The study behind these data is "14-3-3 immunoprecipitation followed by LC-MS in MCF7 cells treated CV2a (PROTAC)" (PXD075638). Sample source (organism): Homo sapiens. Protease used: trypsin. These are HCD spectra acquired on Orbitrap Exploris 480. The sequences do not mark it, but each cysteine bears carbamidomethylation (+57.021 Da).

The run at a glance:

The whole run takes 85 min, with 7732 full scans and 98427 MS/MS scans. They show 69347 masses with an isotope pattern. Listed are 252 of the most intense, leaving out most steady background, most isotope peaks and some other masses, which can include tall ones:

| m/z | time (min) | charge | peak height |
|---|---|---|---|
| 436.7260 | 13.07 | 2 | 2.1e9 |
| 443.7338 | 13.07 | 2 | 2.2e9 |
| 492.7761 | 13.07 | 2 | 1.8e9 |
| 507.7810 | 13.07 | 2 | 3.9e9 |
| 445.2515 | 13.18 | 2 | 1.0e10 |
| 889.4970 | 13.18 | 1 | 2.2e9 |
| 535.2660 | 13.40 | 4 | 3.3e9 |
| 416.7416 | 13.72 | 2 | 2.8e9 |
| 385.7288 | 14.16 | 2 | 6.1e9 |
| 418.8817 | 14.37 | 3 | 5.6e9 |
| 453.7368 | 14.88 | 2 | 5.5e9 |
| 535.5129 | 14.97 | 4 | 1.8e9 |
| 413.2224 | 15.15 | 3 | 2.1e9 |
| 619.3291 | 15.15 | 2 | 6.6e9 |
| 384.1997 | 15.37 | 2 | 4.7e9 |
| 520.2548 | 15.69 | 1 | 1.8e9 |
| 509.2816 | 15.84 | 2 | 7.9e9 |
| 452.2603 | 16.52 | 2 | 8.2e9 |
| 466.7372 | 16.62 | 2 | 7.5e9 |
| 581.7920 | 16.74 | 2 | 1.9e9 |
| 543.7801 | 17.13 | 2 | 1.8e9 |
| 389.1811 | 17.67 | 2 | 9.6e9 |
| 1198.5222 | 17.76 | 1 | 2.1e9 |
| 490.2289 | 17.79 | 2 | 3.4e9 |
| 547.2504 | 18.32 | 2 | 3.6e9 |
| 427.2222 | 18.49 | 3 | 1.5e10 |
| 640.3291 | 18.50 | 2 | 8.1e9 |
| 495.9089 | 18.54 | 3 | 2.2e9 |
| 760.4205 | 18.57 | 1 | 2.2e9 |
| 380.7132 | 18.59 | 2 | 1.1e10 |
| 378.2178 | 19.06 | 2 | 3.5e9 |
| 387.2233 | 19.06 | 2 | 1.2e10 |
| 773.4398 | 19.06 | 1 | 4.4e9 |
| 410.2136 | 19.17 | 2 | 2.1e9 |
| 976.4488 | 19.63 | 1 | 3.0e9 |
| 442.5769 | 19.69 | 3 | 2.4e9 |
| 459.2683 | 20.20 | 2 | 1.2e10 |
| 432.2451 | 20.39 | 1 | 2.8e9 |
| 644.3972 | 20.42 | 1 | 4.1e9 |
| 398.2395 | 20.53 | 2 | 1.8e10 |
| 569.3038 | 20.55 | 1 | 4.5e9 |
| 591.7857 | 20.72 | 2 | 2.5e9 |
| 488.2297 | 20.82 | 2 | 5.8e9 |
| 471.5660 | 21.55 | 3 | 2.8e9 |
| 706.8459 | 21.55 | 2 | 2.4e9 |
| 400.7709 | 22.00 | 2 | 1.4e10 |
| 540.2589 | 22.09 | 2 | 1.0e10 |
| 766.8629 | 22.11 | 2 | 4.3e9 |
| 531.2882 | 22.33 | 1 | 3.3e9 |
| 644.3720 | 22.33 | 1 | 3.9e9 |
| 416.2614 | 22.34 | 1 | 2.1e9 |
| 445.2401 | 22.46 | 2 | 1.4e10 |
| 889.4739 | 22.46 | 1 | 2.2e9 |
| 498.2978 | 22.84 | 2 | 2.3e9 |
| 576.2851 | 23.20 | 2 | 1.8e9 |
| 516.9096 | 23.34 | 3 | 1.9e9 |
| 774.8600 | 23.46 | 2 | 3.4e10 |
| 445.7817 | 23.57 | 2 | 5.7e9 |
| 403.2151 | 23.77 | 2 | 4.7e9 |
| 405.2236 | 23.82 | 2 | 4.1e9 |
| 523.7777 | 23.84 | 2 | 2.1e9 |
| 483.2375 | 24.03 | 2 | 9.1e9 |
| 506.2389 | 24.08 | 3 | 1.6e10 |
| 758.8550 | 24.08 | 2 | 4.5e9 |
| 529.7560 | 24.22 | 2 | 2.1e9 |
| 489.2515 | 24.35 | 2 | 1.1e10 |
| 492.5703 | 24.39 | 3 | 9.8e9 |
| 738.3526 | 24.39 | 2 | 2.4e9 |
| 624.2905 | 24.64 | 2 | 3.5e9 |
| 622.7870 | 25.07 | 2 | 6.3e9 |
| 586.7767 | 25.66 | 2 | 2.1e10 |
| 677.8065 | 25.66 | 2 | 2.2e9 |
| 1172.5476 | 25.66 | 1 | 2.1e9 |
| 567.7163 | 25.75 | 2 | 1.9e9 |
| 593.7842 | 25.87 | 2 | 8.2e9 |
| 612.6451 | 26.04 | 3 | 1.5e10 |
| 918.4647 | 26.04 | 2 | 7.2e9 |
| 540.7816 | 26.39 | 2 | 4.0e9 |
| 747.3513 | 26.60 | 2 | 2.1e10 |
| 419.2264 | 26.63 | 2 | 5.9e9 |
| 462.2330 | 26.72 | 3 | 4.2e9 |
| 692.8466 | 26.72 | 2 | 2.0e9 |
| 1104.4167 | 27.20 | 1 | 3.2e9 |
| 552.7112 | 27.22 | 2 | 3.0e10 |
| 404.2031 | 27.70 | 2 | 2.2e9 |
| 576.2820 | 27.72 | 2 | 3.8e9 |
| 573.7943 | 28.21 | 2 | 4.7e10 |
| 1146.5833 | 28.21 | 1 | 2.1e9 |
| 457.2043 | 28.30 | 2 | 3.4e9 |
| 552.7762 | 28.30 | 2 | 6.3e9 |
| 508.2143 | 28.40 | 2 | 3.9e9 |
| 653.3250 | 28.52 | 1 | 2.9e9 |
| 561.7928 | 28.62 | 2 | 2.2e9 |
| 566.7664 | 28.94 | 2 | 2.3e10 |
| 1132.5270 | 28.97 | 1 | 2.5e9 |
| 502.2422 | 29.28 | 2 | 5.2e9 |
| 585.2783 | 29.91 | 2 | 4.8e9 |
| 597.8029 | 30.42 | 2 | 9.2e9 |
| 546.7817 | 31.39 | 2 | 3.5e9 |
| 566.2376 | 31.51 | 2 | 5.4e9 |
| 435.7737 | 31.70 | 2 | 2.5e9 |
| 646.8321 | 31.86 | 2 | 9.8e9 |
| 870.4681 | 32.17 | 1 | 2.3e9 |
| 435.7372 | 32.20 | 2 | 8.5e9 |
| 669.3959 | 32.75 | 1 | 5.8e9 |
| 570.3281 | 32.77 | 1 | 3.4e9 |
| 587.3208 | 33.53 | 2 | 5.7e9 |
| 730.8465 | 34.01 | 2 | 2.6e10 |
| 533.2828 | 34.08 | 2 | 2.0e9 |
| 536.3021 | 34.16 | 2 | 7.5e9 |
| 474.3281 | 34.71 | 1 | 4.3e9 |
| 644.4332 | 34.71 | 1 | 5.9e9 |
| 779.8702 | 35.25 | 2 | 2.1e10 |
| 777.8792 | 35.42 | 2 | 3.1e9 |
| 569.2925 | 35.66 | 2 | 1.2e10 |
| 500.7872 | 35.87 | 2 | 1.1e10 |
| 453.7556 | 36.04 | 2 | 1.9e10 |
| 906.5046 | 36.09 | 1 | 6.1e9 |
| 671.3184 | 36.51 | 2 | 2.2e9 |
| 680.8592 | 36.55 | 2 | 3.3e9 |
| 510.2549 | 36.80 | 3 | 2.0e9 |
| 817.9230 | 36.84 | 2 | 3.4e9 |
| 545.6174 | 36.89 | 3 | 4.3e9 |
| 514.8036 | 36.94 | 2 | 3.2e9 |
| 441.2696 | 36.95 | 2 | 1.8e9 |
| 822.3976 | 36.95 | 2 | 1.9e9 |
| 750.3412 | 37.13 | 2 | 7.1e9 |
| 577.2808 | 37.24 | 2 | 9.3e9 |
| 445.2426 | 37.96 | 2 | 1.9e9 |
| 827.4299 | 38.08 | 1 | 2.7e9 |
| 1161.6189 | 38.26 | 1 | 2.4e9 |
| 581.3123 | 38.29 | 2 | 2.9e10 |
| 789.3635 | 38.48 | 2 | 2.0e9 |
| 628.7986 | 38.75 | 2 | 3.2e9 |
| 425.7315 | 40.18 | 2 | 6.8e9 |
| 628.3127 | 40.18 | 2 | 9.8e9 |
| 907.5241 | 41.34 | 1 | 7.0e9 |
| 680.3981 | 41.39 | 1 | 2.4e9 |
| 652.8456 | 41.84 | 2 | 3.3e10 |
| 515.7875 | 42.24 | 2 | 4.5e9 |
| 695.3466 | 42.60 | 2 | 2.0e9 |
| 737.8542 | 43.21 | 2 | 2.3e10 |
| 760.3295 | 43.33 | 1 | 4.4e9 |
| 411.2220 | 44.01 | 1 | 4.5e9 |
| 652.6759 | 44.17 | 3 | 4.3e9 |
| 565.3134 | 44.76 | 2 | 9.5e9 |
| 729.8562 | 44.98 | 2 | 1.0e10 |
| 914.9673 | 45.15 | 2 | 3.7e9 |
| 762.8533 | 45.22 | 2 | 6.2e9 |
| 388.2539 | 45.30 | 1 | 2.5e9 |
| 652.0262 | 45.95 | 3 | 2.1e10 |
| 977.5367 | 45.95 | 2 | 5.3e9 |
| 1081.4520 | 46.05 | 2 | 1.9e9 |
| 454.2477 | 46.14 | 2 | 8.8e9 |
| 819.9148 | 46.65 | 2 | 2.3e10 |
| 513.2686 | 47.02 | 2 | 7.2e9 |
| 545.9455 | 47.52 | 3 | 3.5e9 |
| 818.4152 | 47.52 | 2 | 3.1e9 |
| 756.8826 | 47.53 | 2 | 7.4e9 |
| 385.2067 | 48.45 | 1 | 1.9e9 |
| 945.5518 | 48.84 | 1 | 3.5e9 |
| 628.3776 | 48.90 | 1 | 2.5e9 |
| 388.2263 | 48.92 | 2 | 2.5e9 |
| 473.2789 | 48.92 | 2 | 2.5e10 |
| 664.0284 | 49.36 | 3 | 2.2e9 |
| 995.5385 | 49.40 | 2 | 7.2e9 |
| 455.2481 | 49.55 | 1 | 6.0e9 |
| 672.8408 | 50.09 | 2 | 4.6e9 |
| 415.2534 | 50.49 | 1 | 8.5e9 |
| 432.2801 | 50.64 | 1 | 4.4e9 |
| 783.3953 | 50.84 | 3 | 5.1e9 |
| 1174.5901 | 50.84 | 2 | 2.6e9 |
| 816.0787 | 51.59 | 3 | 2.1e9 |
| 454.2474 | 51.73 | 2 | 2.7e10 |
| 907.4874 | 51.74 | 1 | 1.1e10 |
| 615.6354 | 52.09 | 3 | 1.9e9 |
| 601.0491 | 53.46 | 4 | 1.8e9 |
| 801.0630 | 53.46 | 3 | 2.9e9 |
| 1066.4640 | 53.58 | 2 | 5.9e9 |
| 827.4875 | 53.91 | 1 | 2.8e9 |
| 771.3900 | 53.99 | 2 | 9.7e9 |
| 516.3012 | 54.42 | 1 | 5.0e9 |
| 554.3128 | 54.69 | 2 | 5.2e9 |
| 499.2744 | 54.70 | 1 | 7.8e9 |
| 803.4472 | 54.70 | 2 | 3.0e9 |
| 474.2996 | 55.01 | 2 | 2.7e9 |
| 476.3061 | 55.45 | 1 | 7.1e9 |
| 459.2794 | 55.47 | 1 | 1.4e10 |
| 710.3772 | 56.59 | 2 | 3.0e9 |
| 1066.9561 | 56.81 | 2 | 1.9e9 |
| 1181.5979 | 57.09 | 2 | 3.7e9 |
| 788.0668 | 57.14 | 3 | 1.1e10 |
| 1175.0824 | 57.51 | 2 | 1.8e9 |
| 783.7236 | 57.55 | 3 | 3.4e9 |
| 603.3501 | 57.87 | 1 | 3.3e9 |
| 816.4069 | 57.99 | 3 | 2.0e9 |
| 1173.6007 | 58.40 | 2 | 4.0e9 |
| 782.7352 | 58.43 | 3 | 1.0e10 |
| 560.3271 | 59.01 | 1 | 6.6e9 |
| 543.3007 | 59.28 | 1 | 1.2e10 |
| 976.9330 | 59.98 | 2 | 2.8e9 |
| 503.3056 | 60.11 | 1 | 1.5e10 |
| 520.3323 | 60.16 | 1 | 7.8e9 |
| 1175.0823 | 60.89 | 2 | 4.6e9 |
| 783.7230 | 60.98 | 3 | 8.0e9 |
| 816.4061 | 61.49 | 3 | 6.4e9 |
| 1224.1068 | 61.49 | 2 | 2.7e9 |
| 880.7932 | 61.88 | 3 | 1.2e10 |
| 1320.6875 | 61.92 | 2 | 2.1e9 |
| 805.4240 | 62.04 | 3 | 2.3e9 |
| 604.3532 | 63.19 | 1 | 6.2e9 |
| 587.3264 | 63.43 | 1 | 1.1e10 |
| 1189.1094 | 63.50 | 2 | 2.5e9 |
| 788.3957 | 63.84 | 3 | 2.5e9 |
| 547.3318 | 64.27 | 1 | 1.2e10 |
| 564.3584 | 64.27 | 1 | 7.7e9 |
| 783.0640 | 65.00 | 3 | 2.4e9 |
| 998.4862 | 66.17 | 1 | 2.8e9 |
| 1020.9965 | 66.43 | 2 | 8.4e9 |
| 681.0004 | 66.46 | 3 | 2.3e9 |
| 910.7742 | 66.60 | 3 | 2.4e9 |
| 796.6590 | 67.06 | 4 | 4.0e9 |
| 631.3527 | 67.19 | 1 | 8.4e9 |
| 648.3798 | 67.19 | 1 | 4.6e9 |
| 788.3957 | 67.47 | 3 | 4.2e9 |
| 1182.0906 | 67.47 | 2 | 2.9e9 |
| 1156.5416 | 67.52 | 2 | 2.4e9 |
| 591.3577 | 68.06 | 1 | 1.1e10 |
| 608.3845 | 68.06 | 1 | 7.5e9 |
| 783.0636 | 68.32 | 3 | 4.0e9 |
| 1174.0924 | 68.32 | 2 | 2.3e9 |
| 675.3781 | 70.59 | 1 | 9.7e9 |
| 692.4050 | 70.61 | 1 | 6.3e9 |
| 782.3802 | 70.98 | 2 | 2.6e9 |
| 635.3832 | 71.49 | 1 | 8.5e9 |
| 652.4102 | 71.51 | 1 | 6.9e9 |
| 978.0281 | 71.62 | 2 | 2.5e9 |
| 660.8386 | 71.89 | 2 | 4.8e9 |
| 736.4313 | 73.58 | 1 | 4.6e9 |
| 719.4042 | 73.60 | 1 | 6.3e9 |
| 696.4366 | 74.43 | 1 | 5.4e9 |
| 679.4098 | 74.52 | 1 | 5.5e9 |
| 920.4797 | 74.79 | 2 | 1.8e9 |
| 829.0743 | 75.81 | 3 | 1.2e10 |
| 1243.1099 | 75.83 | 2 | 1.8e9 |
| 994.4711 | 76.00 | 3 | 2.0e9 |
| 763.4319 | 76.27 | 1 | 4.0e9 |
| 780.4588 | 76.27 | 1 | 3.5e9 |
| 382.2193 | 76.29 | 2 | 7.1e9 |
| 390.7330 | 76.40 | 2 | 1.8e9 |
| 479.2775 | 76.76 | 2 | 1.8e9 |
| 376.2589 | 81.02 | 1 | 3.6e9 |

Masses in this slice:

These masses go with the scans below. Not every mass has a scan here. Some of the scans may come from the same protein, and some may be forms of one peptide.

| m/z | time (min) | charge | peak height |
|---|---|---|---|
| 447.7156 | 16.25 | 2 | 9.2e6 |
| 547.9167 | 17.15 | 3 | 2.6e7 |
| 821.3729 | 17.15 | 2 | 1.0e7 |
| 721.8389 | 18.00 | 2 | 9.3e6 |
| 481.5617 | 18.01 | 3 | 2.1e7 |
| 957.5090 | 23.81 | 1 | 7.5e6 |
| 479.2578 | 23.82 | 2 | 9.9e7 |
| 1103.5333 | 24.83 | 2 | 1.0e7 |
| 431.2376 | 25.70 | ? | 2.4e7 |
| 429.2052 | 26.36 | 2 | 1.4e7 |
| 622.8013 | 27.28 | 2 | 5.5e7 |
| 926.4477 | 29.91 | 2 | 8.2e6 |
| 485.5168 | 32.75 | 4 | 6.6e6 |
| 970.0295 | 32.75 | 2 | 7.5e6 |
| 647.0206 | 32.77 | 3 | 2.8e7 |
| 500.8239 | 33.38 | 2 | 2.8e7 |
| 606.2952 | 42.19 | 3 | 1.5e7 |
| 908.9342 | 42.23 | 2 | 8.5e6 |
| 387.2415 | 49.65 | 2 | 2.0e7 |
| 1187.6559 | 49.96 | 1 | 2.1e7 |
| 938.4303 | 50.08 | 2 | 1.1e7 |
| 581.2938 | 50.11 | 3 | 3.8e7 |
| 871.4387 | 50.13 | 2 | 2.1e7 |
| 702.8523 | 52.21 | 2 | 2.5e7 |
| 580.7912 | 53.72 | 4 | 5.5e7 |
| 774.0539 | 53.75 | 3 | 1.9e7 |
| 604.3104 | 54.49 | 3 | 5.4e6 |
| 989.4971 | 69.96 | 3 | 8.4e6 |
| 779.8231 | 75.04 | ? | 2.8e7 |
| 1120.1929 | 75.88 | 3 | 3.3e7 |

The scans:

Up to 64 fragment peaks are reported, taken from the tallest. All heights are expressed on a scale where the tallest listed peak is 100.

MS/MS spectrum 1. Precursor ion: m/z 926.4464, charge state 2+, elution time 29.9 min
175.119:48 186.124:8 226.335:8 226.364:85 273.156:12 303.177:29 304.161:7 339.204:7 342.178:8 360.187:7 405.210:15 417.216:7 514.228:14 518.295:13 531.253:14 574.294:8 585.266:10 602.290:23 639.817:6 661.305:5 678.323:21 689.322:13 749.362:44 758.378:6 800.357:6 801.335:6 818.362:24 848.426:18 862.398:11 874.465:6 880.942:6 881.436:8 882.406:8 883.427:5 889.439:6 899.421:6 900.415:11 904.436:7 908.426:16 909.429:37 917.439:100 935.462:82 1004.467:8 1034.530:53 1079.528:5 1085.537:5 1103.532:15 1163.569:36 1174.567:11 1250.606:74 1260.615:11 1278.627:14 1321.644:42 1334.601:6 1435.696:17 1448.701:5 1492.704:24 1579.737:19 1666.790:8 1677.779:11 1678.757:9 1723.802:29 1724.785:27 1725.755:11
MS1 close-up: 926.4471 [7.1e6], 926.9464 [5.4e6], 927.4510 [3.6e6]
Identified fragments: 175.119 -> y1 +R | 304.161 -> y2 +E | 405.210 -> y3 +T | 518.295 -> y4 +L | 678.323 -> y5 +C | 749.362 -> y6 +A | 848.426 -> y7 +V | 935.462 -> y8 +S | 1034.530 -> y9 +V | 1163.569 -> y10 +E | 1250.606 -> y11 +S | 1321.644 -> y12 +A | 1435.696 -> y13 +N | 1492.704 -> y14 +G | 1579.737 -> y15 +S | 1723.802 -> y17 +GS | 862.398 -> y17++ | 186.124 -> b2 +KG | 273.156 -> b3 +S | 360.187 -> b4 +S | 531.253 -> b6 +GN | 602.290 -> b7 +A | 689.322 -> b8 +S | 818.362 -> b9 +E | 917.439 -> b10 +V | 1004.467 -> b11 +S | 1103.532 -> b12 +V | 1174.567 -> b13 +A | 1334.601 -> b14 +C | 1677.779 -> b17 +LTE | 661.305 -> y5-NH3 | 342.178 -> b4-H2O | 514.228 -> b6-NH3 | 585.266 -> b7-NH3 | 800.357 -> b9-H2O | 801.335 -> b9-NH3 | 899.421 -> b10-H2O | 900.415 -> b10-NH3 | 574.294 -> a7 | 889.439 -> a10
First choice: KGSSGNASEVSVACLTER (confidence 99%)

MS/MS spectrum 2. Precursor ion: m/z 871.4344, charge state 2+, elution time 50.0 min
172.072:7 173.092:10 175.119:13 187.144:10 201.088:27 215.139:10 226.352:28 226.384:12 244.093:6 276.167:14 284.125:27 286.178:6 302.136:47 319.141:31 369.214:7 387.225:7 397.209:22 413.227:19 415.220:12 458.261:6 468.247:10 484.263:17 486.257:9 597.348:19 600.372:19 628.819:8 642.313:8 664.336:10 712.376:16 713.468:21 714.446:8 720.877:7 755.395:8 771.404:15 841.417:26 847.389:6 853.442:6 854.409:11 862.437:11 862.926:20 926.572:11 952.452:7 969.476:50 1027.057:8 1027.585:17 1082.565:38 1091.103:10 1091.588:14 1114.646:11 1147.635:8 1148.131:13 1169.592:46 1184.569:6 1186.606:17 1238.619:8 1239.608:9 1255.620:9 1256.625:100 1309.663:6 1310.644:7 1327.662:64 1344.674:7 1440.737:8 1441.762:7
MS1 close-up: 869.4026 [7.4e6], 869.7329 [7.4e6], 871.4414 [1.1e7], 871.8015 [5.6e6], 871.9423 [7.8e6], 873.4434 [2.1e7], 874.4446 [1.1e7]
Identified fragments: 175.119 -> y1 +R | 276.167 -> y2 +T | 413.227 -> y3 +H | 484.263 -> y4 +A | 597.348 -> y5 +L | 712.376 -> y6 +D | 841.417 -> y7 +E | 969.476 -> y8 +Q | 1082.565 -> y9 +L | 1169.592 -> y10 +S | 1256.625 -> y11 +S | 628.819 -> y11++ | 1327.662 -> y12 +A | 664.336 -> y12++ | 1440.737 -> y13 +L | 720.877 -> y13++ | 771.404 -> y14++ +T | 201.088 -> b2 +AE | 302.136 -> b3 +T | 415.220 -> b4 +L | 486.257 -> b5 +A | 952.452 -> y8-NH3 | 1238.619 -> y11-H2O | 1239.608 -> y11-NH3 | 1309.663 -> y12-H2O | 1310.644 -> y12-NH3 | 284.125 -> b3-H2O | 397.209 -> b4-H2O | 468.247 -> b5-H2O | 642.313 -> b7-H2O | 755.395 -> b8-H2O | 173.092 -> a2 | 387.225 -> a4 | 458.261 -> a5 | 862.437 -> precursor-H2O++ | 862.926 -> precursor-NH3++ | 187.144 -> internal TL-CO | 215.139 -> internal TL | 286.178 -> internal TLA
First choice: AETLASSLQEDLAHTR (confidence 90%)

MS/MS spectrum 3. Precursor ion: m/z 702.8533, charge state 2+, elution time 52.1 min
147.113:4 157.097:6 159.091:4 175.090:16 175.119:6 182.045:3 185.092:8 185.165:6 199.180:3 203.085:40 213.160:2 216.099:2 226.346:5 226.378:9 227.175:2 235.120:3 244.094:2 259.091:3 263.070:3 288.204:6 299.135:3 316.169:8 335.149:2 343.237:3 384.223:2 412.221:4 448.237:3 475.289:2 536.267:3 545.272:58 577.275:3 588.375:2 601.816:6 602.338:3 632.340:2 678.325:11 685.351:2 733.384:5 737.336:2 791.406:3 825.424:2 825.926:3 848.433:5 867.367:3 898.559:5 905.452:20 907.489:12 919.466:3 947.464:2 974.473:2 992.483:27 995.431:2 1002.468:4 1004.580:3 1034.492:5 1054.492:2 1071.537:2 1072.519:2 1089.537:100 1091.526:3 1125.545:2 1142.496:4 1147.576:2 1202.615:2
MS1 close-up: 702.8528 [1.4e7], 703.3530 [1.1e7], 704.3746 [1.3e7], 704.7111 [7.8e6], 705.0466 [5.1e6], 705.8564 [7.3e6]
Identified fragments: 175.119 -> y1 +R | 335.149 -> y2 +C | 448.237 -> y3 +I | 577.275 -> y4 +E | 678.325 -> y5 +T | 791.406 -> y6 +L | 848.433 -> y7 +G | 905.452 -> y8 +G | 992.483 -> y9 +S | 1089.537 -> y10 +P | 545.272 -> y10++ | 1202.615 -> y11 +I | 601.816 -> y11++ | 203.085 -> b2 +MA | 316.169 -> b3 +I | 974.473 -> y9-H2O | 1072.519 -> y10-NH3 | 536.267 -> y10-H2O++ | 175.090 -> a2 | 157.097 -> internal PS-CO | 185.092 -> internal PS | 299.135 -> internal PSGG | 412.221 -> internal PSGGL
First choice: MAIPSGGLTEICR (confidence 99%)

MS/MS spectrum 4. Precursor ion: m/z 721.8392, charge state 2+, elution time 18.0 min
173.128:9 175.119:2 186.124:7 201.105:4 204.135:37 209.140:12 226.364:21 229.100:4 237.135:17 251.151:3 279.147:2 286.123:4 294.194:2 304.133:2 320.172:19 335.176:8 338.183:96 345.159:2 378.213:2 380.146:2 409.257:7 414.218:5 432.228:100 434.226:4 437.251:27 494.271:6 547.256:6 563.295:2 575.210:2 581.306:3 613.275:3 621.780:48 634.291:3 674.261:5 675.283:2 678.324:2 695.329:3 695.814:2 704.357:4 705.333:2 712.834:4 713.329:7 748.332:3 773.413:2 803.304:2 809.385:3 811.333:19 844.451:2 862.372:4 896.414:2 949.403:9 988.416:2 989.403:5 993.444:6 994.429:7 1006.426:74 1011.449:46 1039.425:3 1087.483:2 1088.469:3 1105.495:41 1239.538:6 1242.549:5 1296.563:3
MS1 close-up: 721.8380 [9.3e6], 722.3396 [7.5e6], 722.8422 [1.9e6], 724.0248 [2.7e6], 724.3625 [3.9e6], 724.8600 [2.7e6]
Identified fragments: 204.135 -> y2 +GK | 335.176 -> y3 +M | 432.228 -> y4 +P | 547.256 -> y5 +D | 634.291 -> y6 +S | 748.332 -> y7 +N | 862.372 -> y8 +N | 949.403 -> y9 +S | 1006.426 -> y10 +G | 1105.495 -> y11 +V | 1242.549 -> y12 +H | 621.780 -> y12++ | 678.324 -> y13++ +L | 338.183 -> b3 +SLH | 437.251 -> b4 +V | 494.271 -> b5 +G | 581.306 -> b6 +S | 809.385 -> b8 +NN | 896.414 -> b9 +S | 1011.449 -> b10 +D | 1239.538 -> b12 +PM | 1296.563 -> b13 +G | 186.124 -> y2-H2O | 414.218 -> y4-H2O | 988.416 -> y10-H2O | 989.403 -> y10-NH3 | 1087.483 -> y11-H2O | 1088.469 -> y11-NH3 | 613.275 -> y12-NH3++ | 320.172 -> b3-H2O | 563.295 -> b6-H2O | 993.444 -> b10-H2O | 994.429 -> b10-NH3 | 173.128 -> a2 | 409.257 -> a4 | 712.834 -> precursor-H2O++ | 713.329 -> precursor-NH3++ | 201.105 -> internal PM-CO | 209.140 -> internal HV-CO | 229.100 -> internal PM | 237.135 -> internal HV | 251.151 -> internal LH | 286.123 -> internal PMG
First choice: SLHVGSNNSDPMGK (confidence 99%)

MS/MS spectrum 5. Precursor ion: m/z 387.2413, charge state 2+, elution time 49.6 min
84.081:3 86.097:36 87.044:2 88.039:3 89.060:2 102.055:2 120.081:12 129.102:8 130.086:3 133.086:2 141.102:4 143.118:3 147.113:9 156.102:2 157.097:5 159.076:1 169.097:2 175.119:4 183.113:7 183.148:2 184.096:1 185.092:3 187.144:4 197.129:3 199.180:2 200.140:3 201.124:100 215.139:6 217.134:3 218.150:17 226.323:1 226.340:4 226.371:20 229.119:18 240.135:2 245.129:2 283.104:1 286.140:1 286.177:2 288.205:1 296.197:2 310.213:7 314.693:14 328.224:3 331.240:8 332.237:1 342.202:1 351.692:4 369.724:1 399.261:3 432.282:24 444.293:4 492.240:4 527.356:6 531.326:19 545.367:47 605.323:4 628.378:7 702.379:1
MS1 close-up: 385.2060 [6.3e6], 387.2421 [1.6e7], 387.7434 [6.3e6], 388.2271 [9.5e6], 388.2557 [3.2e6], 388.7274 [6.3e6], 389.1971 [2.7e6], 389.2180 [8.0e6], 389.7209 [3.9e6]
Identified fragments: 147.113 -> y1 +K | 218.150 -> y2 +A | 432.282 -> y4 +TL | 545.367 -> y5 +L | 229.119 -> b2 +DL | 342.202 -> b3 +L | 129.102 -> y1-H2O | 130.086 -> y1-NH3 | 200.140 -> y2-H2O | 527.356 -> y5-H2O | 88.039 -> a1 | 201.124 -> a2 | 187.144 -> internal LT-CO | 197.129 -> internal LT-H2O | 215.139 -> internal LT | 286.177 -> internal TLA | 310.213 -> internal LLT-H2O | 328.224 -> internal LLT | 399.261 -> internal LTLA | 84.081 -> Imm-K-NH3 | 86.097 -> Imm-L/I
First choice: DLLTLAK (confidence 80%) / something else (confidence 20%)

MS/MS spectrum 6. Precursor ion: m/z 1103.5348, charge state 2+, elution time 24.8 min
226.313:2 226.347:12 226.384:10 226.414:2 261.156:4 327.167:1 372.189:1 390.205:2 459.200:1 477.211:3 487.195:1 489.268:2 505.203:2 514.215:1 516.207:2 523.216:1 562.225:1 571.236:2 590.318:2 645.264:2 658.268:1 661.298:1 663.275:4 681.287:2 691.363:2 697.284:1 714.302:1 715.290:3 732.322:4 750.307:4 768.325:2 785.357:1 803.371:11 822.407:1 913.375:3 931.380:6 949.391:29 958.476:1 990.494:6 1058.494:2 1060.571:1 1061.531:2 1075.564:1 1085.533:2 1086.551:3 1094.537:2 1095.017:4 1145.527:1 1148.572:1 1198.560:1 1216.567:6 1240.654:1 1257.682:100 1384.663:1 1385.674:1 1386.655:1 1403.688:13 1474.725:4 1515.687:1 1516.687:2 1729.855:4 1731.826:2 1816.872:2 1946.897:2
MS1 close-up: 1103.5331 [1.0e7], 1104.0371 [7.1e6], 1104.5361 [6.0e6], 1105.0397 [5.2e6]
Identified fragments: 261.156 -> y2 +NK | 390.205 -> y3 +E | 489.268 -> y4 +V | 590.318 -> y5 +T | 691.363 -> y6 +T | 822.407 -> y7 +M | 990.494 -> y9 +PA | 1061.531 -> y10 +A | 1148.572 -> y11 +S | 1403.688 -> y14 +PSA | 1474.725 -> y15 +A | 1729.855 -> y18 +PSA | 477.211 -> b4 | 661.298 -> b6 +PS | 803.371 -> b8 +AA | 1058.494 -> b11 +PSA | 1145.527 -> b12 +S | 1216.567 -> b13 +A | 1384.663 -> b15 +PA | 1515.687 -> b16 +M | 1816.872 -> b19 +TTV | 372.189 -> y3-H2O | 1385.674 -> y14-H2O | 1386.655 -> y14-NH3 | 459.200 -> b4-H2O | 785.357 -> b8-H2O | 1198.560 -> b13-H2O | 1094.537 -> precursor-H2O++ | 1095.017 -> precursor-NH3++ | 327.167 -> internal PSAA | 1516.687 -> b16 M+1
First choice: KSTCPSAAPSASAPAMTTVENK (confidence 90%)

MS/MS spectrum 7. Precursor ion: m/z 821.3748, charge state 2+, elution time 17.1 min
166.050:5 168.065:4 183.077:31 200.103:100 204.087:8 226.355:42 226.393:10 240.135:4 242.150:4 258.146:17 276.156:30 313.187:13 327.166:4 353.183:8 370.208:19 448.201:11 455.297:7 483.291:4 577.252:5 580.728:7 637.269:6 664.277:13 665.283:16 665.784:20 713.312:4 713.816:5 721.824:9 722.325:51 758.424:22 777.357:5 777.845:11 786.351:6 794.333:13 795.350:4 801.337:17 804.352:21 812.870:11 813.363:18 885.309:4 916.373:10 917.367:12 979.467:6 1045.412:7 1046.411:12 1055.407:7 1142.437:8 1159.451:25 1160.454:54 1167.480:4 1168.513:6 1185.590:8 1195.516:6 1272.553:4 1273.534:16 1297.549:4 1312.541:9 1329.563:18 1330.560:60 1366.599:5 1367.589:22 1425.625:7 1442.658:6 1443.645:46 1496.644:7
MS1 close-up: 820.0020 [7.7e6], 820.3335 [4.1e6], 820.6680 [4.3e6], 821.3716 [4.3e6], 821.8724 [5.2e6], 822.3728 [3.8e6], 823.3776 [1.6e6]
Identified fragments: 276.156 -> y2 +EK | 448.201 -> y4 +GD | 577.252 -> y5 +E | 664.277 -> y6 +S | 801.337 -> y7 +H | 916.373 -> y8 +D | 1045.412 -> y9 +E | 1159.451 -> y10 +N | 1272.553 -> y11 +I | 1329.563 -> y12 +G | 665.283 -> y12++ | 1442.658 -> y13 +L | 721.824 -> y13++ | 200.103 -> b2 +AQ | 313.187 -> b3 +L | 370.208 -> b4 +G | 483.291 -> b5 +I | 1366.599 -> b13 | 258.146 -> y2-H2O | 1142.437 -> y10-NH3 | 1312.541 -> y12-NH3 | 1425.625 -> y13-NH3 | 713.312 -> y13-NH3++ | 183.077 -> b2-NH3 | 353.183 -> b4-NH3 | 455.297 -> a5 | 812.870 -> precursor-NH3++ | 242.150 -> internal QL | 665.784 -> y12++ M+1 | 713.816 -> y13-NH3++ M+1
First choice: AQLGINEDHSEGDEK (confidence 99%)

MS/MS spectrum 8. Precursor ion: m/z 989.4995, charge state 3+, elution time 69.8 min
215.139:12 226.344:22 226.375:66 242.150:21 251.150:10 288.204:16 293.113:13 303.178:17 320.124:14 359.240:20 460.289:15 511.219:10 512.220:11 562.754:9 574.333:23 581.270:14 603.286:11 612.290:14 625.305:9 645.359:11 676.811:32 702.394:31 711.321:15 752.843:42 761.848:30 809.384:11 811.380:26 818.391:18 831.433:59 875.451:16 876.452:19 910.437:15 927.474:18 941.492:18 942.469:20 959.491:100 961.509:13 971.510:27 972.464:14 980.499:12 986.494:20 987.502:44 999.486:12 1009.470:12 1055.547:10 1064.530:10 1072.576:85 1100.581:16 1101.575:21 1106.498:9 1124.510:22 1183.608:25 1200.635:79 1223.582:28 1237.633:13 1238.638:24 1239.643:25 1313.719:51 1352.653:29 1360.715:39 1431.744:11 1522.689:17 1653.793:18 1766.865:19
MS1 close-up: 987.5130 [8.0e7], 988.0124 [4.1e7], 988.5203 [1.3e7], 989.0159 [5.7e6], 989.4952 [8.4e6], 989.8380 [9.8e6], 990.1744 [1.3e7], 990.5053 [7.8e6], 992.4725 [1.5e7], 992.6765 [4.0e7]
Identified fragments: 288.204 -> y2 +IR | 359.240 -> y3 +A | 460.289 -> y4 +T | 574.333 -> y5 +N | 702.394 -> y6 +Q | 831.433 -> y7 +E | 959.491 -> y8 +Q | 1072.576 -> y9 +L | 1200.635 -> y10 +Q | 1313.719 -> y11 +L | 811.380 -> b7 | 1009.470 -> b9 +PT | 1124.510 -> b10 +D | 562.754 -> b10++ | 1223.582 -> b11 +V | 612.290 -> b11++ | 676.811 -> b12++ +E | 1653.793 -> b15 +STL | 1766.865 -> b16 +L | 941.492 -> y8-H2O | 942.469 -> y8-NH3 | 1055.547 -> y9-NH3 | 1183.608 -> y10-NH3 | 1237.633 -> y22-H2O++ | 1106.498 -> b10-H2O | 603.286 -> b11-H2O++ | 711.321 -> b13-H2O++ | 1522.689 -> b14-H2O | 761.848 -> b14-H2O++ | 818.391 -> b15-H2O++ | 215.139 -> internal TI | 242.150 -> internal LQ
First choice: ETIMAHQPTDVESTLLQLQEQNTAIR (confidence 99%)

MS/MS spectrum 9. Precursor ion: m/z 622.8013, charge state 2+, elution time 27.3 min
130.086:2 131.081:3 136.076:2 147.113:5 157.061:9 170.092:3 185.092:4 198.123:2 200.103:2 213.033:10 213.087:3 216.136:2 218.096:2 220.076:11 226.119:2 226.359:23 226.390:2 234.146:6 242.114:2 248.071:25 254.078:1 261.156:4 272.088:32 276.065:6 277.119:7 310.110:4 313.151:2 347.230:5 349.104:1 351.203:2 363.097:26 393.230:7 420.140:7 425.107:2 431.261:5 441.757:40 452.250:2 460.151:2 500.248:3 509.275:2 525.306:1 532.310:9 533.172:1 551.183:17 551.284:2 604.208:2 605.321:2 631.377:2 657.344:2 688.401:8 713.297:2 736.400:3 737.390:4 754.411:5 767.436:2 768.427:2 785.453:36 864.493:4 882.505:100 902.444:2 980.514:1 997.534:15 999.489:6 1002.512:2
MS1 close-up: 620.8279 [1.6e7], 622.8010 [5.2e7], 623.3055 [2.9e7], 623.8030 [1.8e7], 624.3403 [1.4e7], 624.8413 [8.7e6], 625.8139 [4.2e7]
Identified fragments: 147.113 -> y1 +K | 261.156 -> y2 +N | 431.261 -> y4 +GL | 532.310 -> y5 +T | 631.377 -> y6 +V | 688.401 -> y7 +G | 785.453 -> y8 +P | 393.230 -> y8++ | 882.505 -> y9 +P | 441.757 -> y9++ | 997.534 -> y10 +D | 248.071 -> b2 +SC | 363.097 -> b3 +D | 460.151 -> b4 +P | 713.297 -> b7 +PGV | 130.086 -> y1-NH3 | 767.436 -> y8-H2O | 768.427 -> y8-NH3 | 864.493 -> y9-H2O | 980.514 -> y10-NH3 | 220.076 -> a2 | 185.092 -> internal DP-CO | 213.087 -> internal DP | 276.065 -> internal CD | 351.203 -> internal PPGV | 452.250 -> internal PPGVT | 509.275 -> internal PPGVTG | 525.306 -> internal PGVTGL
First choice: SCDPPGVTGLNK (confidence 99%)

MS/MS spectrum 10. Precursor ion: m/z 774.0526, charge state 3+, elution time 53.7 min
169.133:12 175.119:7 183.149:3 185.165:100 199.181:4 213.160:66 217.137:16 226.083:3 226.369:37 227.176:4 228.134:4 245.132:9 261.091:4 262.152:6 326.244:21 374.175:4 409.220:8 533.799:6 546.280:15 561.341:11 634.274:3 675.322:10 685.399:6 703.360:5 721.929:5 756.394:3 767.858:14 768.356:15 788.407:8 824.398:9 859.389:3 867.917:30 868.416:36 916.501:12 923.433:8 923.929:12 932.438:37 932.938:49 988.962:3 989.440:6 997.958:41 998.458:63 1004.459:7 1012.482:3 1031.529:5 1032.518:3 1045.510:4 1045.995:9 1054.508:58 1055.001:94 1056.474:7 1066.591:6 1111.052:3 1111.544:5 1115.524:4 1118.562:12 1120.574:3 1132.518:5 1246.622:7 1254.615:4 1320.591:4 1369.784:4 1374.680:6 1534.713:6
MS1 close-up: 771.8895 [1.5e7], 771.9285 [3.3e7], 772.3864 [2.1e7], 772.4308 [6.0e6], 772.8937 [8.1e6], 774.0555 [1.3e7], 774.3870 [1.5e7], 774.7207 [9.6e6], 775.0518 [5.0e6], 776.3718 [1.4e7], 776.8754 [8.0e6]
Identified fragments: 175.119 -> y1 +R | 262.152 -> y2 +S | 409.220 -> y3 +F | 546.280 -> y4 +H | 675.322 -> y5 +E | 788.407 -> y6 +L | 916.501 -> y7 +K | 1031.529 -> y8 +D | 1118.562 -> y9 +S | 1246.622 -> y10 +Q | 1374.680 -> y11 +Q | 1534.713 -> y12 +C | 767.858 -> y12++ | 824.398 -> y13++ +L | 867.917 -> y14++ +S | 932.438 -> y15++ +E | 997.958 -> y16++ +M | 1054.508 -> y17++ +L | 1111.052 -> y18++ +I | 213.160 -> b2 +VI | 326.244 -> b3 +L | 923.433 -> y15-H2O++ | 923.929 -> y15-NH3++ | 988.962 -> y16-H2O++ | 989.440 -> y16-NH3++ | 1045.995 -> y17-NH3++ | 185.165 -> a2 | 199.181 -> internal IL-CO | 217.137 -> internal LM-CO | 227.176 -> internal IL | 245.132 -> internal LM | 261.091 -> internal ME | 374.175 -> internal LME | 768.356 -> y12++ M+1 | 868.416 -> y14++ M+1 | 932.938 -> y15++ M+1 | 998.458 -> y16++ M+1 | 1055.001 -> y17++ M+1 | 1111.544 -> y18++ M+1
First choice: VILMESLCQQSDKLEHFSR (confidence 99%)

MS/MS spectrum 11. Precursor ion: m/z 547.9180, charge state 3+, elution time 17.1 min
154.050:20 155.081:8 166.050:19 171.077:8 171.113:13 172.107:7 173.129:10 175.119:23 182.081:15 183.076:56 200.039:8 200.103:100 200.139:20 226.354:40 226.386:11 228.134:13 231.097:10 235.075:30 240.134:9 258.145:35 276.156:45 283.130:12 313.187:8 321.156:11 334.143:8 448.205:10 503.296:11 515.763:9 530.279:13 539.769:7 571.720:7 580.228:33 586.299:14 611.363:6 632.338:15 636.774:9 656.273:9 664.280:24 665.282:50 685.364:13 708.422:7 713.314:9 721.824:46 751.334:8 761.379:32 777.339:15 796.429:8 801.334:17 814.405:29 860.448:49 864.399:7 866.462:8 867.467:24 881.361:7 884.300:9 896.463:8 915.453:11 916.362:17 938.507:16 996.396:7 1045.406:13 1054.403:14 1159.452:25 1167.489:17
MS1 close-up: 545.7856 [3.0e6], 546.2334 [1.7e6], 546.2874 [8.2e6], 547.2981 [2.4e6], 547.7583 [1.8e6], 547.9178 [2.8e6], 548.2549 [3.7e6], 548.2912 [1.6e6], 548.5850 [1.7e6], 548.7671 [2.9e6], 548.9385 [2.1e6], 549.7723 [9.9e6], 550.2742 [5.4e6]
Same neutral mass as scan 7, in a different charge state and at about the same time. Recurring here: that scan's y4, y6, y7, y8, y9, y10, y12++ and y13++.
Identified fragments: 276.156 -> y2 +EK | 448.205 -> y4 +GD | 664.280 -> y6 +SE | 801.334 -> y7 +H | 916.362 -> y8 +D | 1045.406 -> y9 +E | 1159.452 -> y10 +N | 580.228 -> y10++ | 636.774 -> y11++ +I | 665.282 -> y12++ +G | 721.824 -> y13++ +L | 200.103 -> b2 +AQ | 313.187 -> b3 +L | 258.145 -> y2-H2O | 571.720 -> y10-NH3++ | 656.273 -> y12-H2O++ | 713.314 -> y13-NH3++ | 777.339 -> y14-NH3++ | 183.076 -> b2-NH3 | 172.107 -> a2 | 171.113 -> internal LG | 200.139 -> internal IN-CO | 228.134 -> internal IN
First choice: AQLGINEDHSEGDEK (confidence 99%)

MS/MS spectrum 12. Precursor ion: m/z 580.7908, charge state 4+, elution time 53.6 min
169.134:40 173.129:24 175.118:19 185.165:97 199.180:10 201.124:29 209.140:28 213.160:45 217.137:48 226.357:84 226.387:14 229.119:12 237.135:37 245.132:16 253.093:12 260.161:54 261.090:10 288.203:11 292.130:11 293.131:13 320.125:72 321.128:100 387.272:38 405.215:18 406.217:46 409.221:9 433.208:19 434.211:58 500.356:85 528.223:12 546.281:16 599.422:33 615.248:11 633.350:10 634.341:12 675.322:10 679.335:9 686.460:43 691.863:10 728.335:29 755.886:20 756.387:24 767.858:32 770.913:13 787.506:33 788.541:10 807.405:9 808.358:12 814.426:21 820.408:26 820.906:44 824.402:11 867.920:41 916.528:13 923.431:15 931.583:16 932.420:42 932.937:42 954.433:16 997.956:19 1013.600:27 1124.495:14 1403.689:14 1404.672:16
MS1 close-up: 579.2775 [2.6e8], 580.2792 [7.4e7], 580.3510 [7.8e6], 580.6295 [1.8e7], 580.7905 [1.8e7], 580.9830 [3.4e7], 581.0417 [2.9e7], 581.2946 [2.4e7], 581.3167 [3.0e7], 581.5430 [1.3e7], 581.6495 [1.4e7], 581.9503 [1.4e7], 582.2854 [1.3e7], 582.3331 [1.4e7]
The same neutral mass as scan 10, in a different charge state and at about the same time. Shared peaks include that scan's y1, y3, y4, y5, y12++, y13++, y14++ and y16++.
Identified fragments: 175.118 -> y1 +R | 409.221 -> y3 +FS | 546.281 -> y4 +H | 675.322 -> y5 +E | 767.858 -> y12++ | 824.402 -> y13++ +L | 867.920 -> y14++ +S | 997.956 -> y16++ +ME | 213.160 -> b2 +VI | 1404.672 -> b12 | 679.335 -> y11-NH3++ | 923.431 -> y15-H2O++ | 814.426 -> b14-H2O++ | 185.165 -> a2
First choice: VILMESLCQQSDKLEHFSR (confidence 99%)

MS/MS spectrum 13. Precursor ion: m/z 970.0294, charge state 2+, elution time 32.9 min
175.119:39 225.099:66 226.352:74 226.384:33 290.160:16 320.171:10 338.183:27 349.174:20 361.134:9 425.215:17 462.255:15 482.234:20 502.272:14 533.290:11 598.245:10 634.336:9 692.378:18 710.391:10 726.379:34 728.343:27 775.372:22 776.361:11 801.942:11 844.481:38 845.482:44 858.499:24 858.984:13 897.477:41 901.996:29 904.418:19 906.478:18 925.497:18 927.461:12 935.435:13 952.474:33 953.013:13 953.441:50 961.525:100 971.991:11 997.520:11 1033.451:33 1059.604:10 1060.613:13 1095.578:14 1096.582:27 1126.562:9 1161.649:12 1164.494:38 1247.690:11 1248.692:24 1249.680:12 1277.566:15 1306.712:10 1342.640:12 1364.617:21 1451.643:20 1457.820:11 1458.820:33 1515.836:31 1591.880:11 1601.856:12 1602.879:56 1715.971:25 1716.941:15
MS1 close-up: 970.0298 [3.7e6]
Identified fragments: 349.174 -> y3 +SDK | 462.255 -> y4 +L | 533.290 -> y5 +A | 634.336 -> y6 +T | 844.481 -> y8 +PL | 1059.604 -> y10 +SK | 1247.690 -> y12 +ST | 1457.820 -> y14 +PI | 1601.856 -> y16 +SG | 225.099 -> b2 +HS | 338.183 -> b3 +I | 425.215 -> b4 +S | 482.234 -> b5 +G | 692.378 -> b7 +PI | 1095.578 -> b11 | 320.171 -> b3-H2O | 961.525 -> precursor-NH3++ | 1060.613 -> y10 M+1
First choice: HSISGPISTSKPLTALSDK (confidence 99%)

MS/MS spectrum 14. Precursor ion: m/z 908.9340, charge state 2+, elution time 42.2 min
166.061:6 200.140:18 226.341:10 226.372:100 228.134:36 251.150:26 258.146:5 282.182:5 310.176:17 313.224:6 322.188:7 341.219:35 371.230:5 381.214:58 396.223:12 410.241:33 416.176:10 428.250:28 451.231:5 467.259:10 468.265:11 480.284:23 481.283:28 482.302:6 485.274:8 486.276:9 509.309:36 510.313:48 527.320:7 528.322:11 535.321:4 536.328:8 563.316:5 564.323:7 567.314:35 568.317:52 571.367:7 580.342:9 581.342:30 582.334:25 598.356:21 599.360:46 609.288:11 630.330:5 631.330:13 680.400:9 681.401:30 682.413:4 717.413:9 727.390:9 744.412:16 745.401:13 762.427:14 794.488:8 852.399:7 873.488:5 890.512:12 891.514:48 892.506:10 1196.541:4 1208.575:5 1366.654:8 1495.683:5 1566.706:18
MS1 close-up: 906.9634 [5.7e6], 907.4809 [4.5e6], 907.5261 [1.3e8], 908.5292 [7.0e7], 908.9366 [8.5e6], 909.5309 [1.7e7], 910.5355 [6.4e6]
Identified fragments: 609.288 -> y5 | 1196.541 -> y10 | 1366.654 -> y12 +GI | 1495.683 -> y13 +E | 1566.706 -> y14 +A | 852.399 -> y15++ +H | 251.150 -> b2 +LH | 322.188 -> b3 +A | 451.231 -> b4 +E | 1208.575 -> b11
First choice: LHAEGIDLTEEPYSDK (confidence 90%)

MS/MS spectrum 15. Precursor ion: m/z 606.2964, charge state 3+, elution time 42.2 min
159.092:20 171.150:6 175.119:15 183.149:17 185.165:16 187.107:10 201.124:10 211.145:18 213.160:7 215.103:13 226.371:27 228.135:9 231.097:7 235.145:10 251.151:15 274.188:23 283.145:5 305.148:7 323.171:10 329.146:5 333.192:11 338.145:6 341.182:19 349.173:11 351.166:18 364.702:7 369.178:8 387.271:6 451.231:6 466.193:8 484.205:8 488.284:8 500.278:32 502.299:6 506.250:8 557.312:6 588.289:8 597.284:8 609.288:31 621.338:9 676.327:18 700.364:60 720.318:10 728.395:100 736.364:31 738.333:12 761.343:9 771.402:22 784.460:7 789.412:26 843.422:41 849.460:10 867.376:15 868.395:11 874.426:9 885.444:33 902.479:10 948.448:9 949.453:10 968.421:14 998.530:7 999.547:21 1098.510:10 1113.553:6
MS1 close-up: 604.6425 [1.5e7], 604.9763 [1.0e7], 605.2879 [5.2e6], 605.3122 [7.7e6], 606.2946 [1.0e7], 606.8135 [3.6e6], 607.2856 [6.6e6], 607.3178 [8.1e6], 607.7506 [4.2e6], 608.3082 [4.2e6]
Same neutral mass as scan 14, in a different charge state and at about the same time. Recurring here: scan 14's b2, b4 and y5.
Identified fragments: 349.173 -> y3 +SDK | 609.288 -> y5 +PY | 305.148 -> y5++ | 738.333 -> y6 +E | 867.376 -> y7 +E | 968.421 -> y8 +T | 251.151 -> b2 +LH | 451.231 -> b4 +AE | 621.338 -> b6 +GI | 736.364 -> b7 +D | 720.318 -> y6-H2O
First choice: LHAEGIDLTEEPYSDK (confidence 90%)

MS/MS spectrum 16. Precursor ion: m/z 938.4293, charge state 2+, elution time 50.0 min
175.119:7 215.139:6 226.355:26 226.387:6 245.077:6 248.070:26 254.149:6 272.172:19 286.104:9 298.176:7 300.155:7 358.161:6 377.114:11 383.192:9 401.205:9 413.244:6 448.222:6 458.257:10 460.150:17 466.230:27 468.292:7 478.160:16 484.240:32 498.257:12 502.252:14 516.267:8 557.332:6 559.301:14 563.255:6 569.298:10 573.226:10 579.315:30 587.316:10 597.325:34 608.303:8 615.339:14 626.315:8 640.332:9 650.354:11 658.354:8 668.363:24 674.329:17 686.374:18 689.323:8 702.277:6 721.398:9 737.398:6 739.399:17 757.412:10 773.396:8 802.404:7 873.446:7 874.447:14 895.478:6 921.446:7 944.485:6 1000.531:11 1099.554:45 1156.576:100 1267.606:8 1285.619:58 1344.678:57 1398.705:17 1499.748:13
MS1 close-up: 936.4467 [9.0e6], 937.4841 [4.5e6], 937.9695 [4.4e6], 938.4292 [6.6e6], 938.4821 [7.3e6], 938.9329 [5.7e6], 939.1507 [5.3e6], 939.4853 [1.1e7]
Identified fragments: 175.119 -> y1 +R | 272.172 -> y2 +P | 559.301 -> y4 +TW | 674.329 -> y5 +D | 773.396 -> y6 +V | 874.447 -> y7 +T | 1099.554 -> y9 +PQ | 1156.576 -> y10 +G | 1285.619 -> y11 +E | 1398.705 -> y12 +L | 1499.748 -> y13 +T | 248.070 -> b2 +SC | 377.114 -> b3 +E | 478.160 -> b4 +T | 1267.606 -> y11-H2O | 460.150 -> b4-H2O | 702.277 -> b6-H2O | 215.139 -> internal TL | 300.155 -> internal LEG | 401.205 -> internal TLEG
First choice: SCETLEGPQTVDTWPR (confidence 99%)

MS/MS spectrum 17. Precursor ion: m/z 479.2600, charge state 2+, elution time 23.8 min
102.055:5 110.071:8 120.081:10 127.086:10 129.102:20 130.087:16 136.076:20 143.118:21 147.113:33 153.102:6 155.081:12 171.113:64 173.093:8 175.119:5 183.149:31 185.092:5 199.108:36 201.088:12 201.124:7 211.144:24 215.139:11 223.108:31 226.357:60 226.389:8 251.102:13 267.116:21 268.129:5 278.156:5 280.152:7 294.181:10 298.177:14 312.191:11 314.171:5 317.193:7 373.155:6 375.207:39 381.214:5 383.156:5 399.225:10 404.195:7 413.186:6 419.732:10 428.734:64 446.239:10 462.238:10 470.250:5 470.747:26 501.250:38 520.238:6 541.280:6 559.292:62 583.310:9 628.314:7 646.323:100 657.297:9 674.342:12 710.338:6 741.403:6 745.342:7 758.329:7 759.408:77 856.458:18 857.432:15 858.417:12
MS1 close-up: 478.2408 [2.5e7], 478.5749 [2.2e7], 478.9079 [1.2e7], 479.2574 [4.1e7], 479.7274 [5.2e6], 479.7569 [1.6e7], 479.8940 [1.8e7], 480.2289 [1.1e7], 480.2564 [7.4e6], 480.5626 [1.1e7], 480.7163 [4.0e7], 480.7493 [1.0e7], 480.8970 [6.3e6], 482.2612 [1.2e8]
Identified fragments: 147.113 -> y1 +K | 278.156 -> y2 +M | 375.207 -> y3 +P | 462.238 -> y4 +S | 559.292 -> y5 +P | 280.152 -> y5++ | 646.323 -> y6 +S | 759.408 -> y7 +L | 856.458 -> y8 +P | 428.734 -> y8++ | 199.108 -> b2 +TP | 312.191 -> b3 +L | 399.225 -> b4 +S | 583.310 -> b6 +PS | 129.102 -> y1-H2O | 130.087 -> y1-NH3 | 223.108 -> y4-NH3++ | 541.280 -> y5-H2O | 628.314 -> y6-H2O | 741.403 -> y7-H2O | 419.732 -> y8-H2O++ | 294.181 -> b3-H2O | 381.214 -> b4-H2O | 171.113 -> a2 | 470.250 -> precursor-H2O++ | 470.747 -> precursor-NH3++ | 183.149 -> internal PL-CO | 185.092 -> internal SP | 201.124 -> internal LS | 211.144 -> internal PL | 298.177 -> internal PLS | 413.186 -> internal PSPM
First choice: TPLSPSPMK (confidence 90%)

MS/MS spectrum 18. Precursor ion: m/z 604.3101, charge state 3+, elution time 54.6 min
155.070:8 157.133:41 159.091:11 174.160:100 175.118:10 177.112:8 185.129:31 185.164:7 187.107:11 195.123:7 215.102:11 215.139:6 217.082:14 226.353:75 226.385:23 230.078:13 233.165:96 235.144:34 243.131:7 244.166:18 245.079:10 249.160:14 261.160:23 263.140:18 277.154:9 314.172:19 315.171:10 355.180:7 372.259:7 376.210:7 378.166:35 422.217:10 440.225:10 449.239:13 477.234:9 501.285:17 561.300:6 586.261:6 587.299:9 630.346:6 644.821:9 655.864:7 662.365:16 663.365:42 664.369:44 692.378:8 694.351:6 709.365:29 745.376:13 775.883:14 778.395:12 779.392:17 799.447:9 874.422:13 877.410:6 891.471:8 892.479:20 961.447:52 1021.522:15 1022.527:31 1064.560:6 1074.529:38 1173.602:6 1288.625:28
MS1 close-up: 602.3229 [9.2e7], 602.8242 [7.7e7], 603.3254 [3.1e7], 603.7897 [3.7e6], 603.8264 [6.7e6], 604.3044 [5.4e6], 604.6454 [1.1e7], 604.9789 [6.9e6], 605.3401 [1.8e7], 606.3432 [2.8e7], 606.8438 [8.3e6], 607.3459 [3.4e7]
Identified fragments: 244.166 -> y2 +PK | 372.259 -> y3 +K | 630.346 -> y5 +EE | 745.376 -> y6 +D | 874.422 -> y7 +E | 961.447 -> y8 +S | 1074.529 -> y9 +L | 1173.602 -> y10 +V | 587.299 -> y10++ | 1288.625 -> y11 +D | 644.821 -> y11++ | 694.351 -> y12++ +V | 775.883 -> y13++ +Y | 261.160 -> b2 +FI | 233.165 -> a2 | 314.172 -> internal VDV | 378.166 -> internal YVD | 477.234 -> internal YVDV
First choice: FIYVDVLSEDEEKPK (confidence 99%)

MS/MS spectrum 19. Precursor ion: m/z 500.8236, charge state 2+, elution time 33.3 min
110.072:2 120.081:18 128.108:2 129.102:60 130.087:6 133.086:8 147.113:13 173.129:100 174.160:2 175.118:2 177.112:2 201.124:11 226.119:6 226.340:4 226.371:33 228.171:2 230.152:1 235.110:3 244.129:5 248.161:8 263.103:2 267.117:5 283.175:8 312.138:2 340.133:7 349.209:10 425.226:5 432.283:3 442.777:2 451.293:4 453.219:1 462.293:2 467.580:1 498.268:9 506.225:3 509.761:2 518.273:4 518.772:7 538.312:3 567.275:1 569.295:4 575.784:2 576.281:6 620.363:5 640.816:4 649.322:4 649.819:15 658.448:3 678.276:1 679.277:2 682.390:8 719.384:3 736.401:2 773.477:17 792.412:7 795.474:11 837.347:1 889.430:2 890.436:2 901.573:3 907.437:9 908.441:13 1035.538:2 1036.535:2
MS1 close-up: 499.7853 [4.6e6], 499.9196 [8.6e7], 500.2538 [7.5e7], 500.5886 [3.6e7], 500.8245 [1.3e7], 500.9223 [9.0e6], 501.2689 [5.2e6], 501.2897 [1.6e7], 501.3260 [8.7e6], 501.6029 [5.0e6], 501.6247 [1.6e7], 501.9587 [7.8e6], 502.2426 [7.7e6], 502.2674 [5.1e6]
Identified fragments: 147.113 -> y1 +K | 432.283 -> y4 +TLA | 658.448 -> y6 +LL | 773.477 -> y7 +D | 901.573 -> y8 +K | 451.293 -> y8++ | 228.171 -> b2 +VK | 129.102 -> y1-H2O | 130.087 -> y1-NH3 | 201.124 -> y2-NH3 | 442.777 -> y8-NH3++
First choice: VKDLLTLAK (confidence 90%)

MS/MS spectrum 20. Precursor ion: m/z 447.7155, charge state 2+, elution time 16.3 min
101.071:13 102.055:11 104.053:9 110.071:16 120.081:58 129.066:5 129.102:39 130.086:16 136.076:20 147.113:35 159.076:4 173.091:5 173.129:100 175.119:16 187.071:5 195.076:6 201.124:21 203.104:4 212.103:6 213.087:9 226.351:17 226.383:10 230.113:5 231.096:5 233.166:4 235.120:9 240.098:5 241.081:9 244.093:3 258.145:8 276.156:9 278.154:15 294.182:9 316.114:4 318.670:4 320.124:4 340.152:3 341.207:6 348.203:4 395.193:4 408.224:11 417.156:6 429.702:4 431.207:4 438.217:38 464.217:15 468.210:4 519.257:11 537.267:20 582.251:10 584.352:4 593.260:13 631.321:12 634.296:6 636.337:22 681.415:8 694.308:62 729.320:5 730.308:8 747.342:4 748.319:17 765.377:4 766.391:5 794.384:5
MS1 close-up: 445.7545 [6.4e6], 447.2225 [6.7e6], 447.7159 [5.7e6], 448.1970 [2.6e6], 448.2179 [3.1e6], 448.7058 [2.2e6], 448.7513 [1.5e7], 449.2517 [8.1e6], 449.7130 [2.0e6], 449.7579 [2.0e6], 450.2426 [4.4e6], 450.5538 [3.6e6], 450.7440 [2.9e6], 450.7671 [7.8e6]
Identified fragments: 147.113 -> y1 +K | 278.154 -> y2 +M | 464.217 -> y4 +GE | 593.260 -> y5 +E | 694.308 -> y6 +T | 201.124 -> b2 +SL | 748.319 -> b7 | 129.102 -> y1-H2O | 130.086 -> y1-NH3 | 395.193 -> y7-H2O++ | 730.308 -> b7-H2O | 173.129 -> a2 | 316.114 -> internal EGE | 102.055 -> Imm-E | 104.053 -> Imm-M
First choice: SLTEGEMK (confidence 99%)
Probably mixed in: QEVENFK, 2+, precursor 447.22. Ions: 294.182 -> y2 | 408.224 -> y3 | 537.267 -> y4 | 636.337 -> y5 | 765.377 -> y6

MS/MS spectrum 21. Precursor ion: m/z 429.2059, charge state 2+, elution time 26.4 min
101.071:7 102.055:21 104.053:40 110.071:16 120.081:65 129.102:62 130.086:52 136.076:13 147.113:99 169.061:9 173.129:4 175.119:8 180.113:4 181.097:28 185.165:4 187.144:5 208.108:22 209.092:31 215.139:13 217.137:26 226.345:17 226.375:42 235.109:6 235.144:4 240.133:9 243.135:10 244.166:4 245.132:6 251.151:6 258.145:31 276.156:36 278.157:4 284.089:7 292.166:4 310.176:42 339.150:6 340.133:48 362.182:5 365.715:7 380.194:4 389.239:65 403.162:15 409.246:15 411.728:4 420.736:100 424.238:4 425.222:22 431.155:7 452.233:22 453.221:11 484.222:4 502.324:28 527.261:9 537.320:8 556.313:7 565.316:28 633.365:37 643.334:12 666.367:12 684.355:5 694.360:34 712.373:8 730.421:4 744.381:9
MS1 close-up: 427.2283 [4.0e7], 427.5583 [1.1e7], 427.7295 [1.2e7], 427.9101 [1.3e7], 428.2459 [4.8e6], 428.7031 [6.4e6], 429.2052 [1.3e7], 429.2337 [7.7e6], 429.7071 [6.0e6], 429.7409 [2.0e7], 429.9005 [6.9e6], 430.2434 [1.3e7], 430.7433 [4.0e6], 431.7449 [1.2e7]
Identified fragments: 147.113 -> y1 +K | 310.176 -> y2 +Y | 409.246 -> y3 +V | 556.313 -> y4 +F | 129.102 -> y1-H2O | 130.086 -> y1-NH3 | 292.166 -> y2-H2O | 169.061 -> b2-H2O | 284.089 -> b3-H2O | 431.155 -> b4-H2O | 102.055 -> a1 | 120.081 -> Imm-F | 136.076 -> Imm-Y
First choice: EGDFVYK (confidence 95%)

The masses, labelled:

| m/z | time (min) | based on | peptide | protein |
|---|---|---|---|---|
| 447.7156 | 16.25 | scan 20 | SLTEGEMK | SASH1 |
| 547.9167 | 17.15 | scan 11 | AQLGINEDHSEGDEK | SPECC1L |
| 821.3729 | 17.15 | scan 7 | AQLGINEDHSEGDEK | SPECC1L |
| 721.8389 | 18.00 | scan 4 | SLHVGSNNSDPMGK | SASH1 |
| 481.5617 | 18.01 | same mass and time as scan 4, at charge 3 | SLHVGSNNSDPMGK | SASH1 |
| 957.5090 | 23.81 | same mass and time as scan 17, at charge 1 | TPLSPSPMK | SPECC1L |
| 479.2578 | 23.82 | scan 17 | TPLSPSPMK | SPECC1L |
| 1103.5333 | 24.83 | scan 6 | KSTCPSAAPSASAPAMTTVENK | SPECC1L |
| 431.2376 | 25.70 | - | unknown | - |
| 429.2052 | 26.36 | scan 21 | EGDFVYK | SASH1 |
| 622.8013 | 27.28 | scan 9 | SCDPPGVTGLNK | SASH1 |
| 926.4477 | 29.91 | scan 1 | KGSSGNASEVSVACLTER | SPECC1L |
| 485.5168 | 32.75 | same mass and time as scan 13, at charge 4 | HSISGPISTSKPLTALSDK | SPECC1L |
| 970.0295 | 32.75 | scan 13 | HSISGPISTSKPLTALSDK | SPECC1L |
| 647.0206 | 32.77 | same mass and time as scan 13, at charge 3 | HSISGPISTSKPLTALSDK | SPECC1L |
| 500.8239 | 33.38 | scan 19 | VKDLLTLAK | SPECC1L |
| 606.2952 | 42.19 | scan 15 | LHAEGIDLTEEPYSDK | SASH1 |
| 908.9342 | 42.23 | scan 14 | LHAEGIDLTEEPYSDK | SASH1 |
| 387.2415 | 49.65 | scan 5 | DLLTLAK (uncertain) | SPECC1L (or a close relative), if the peptide is right |
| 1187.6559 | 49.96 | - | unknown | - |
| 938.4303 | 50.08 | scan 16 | SCETLEGPQTVDTWPR | SASH1 |
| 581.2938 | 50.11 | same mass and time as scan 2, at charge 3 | AETLASSLQEDLAHTR | SPECC1L |
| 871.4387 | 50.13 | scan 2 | AETLASSLQEDLAHTR | SPECC1L |
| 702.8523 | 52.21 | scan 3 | MAIPSGGLTEICR | SASH1 |
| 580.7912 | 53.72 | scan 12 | VILMESLCQQSDKLEHFSR | SPECC1L |
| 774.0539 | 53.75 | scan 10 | VILMESLCQQSDKLEHFSR | SPECC1L |
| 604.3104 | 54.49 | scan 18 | FIYVDVLSEDEEKPK | SASH1 |
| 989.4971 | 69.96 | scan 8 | ETIMAHQPTDVESTLLQLQEQNTAIR | SPECC1L |
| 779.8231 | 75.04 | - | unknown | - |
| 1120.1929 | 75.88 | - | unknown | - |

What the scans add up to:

- Scans 1, 2, 6, 7, 8, 10, 11, 12, 13, 17 and 19: 9 peptides of Cytospin-A (SPECC1L, Q69YQ0). These scans cover residues 76-97, 185-193, 211-225, 229-254, 382-399, 443-461, 619-634, 865-873 and 886-904 of its 1117 residues. Scan 5 may belong here too.
- Scans 3, 4, 9, 14, 15, 16, 18, 20 and 21: 8 peptides of SAM and SH3 domain-containing protein 1 (SASH1, O94885). These scans cover residues 387-394, 417-437, 607-621, 798-809, 821-836, 1101-1116 and 1159-1171 of its 1247 residues.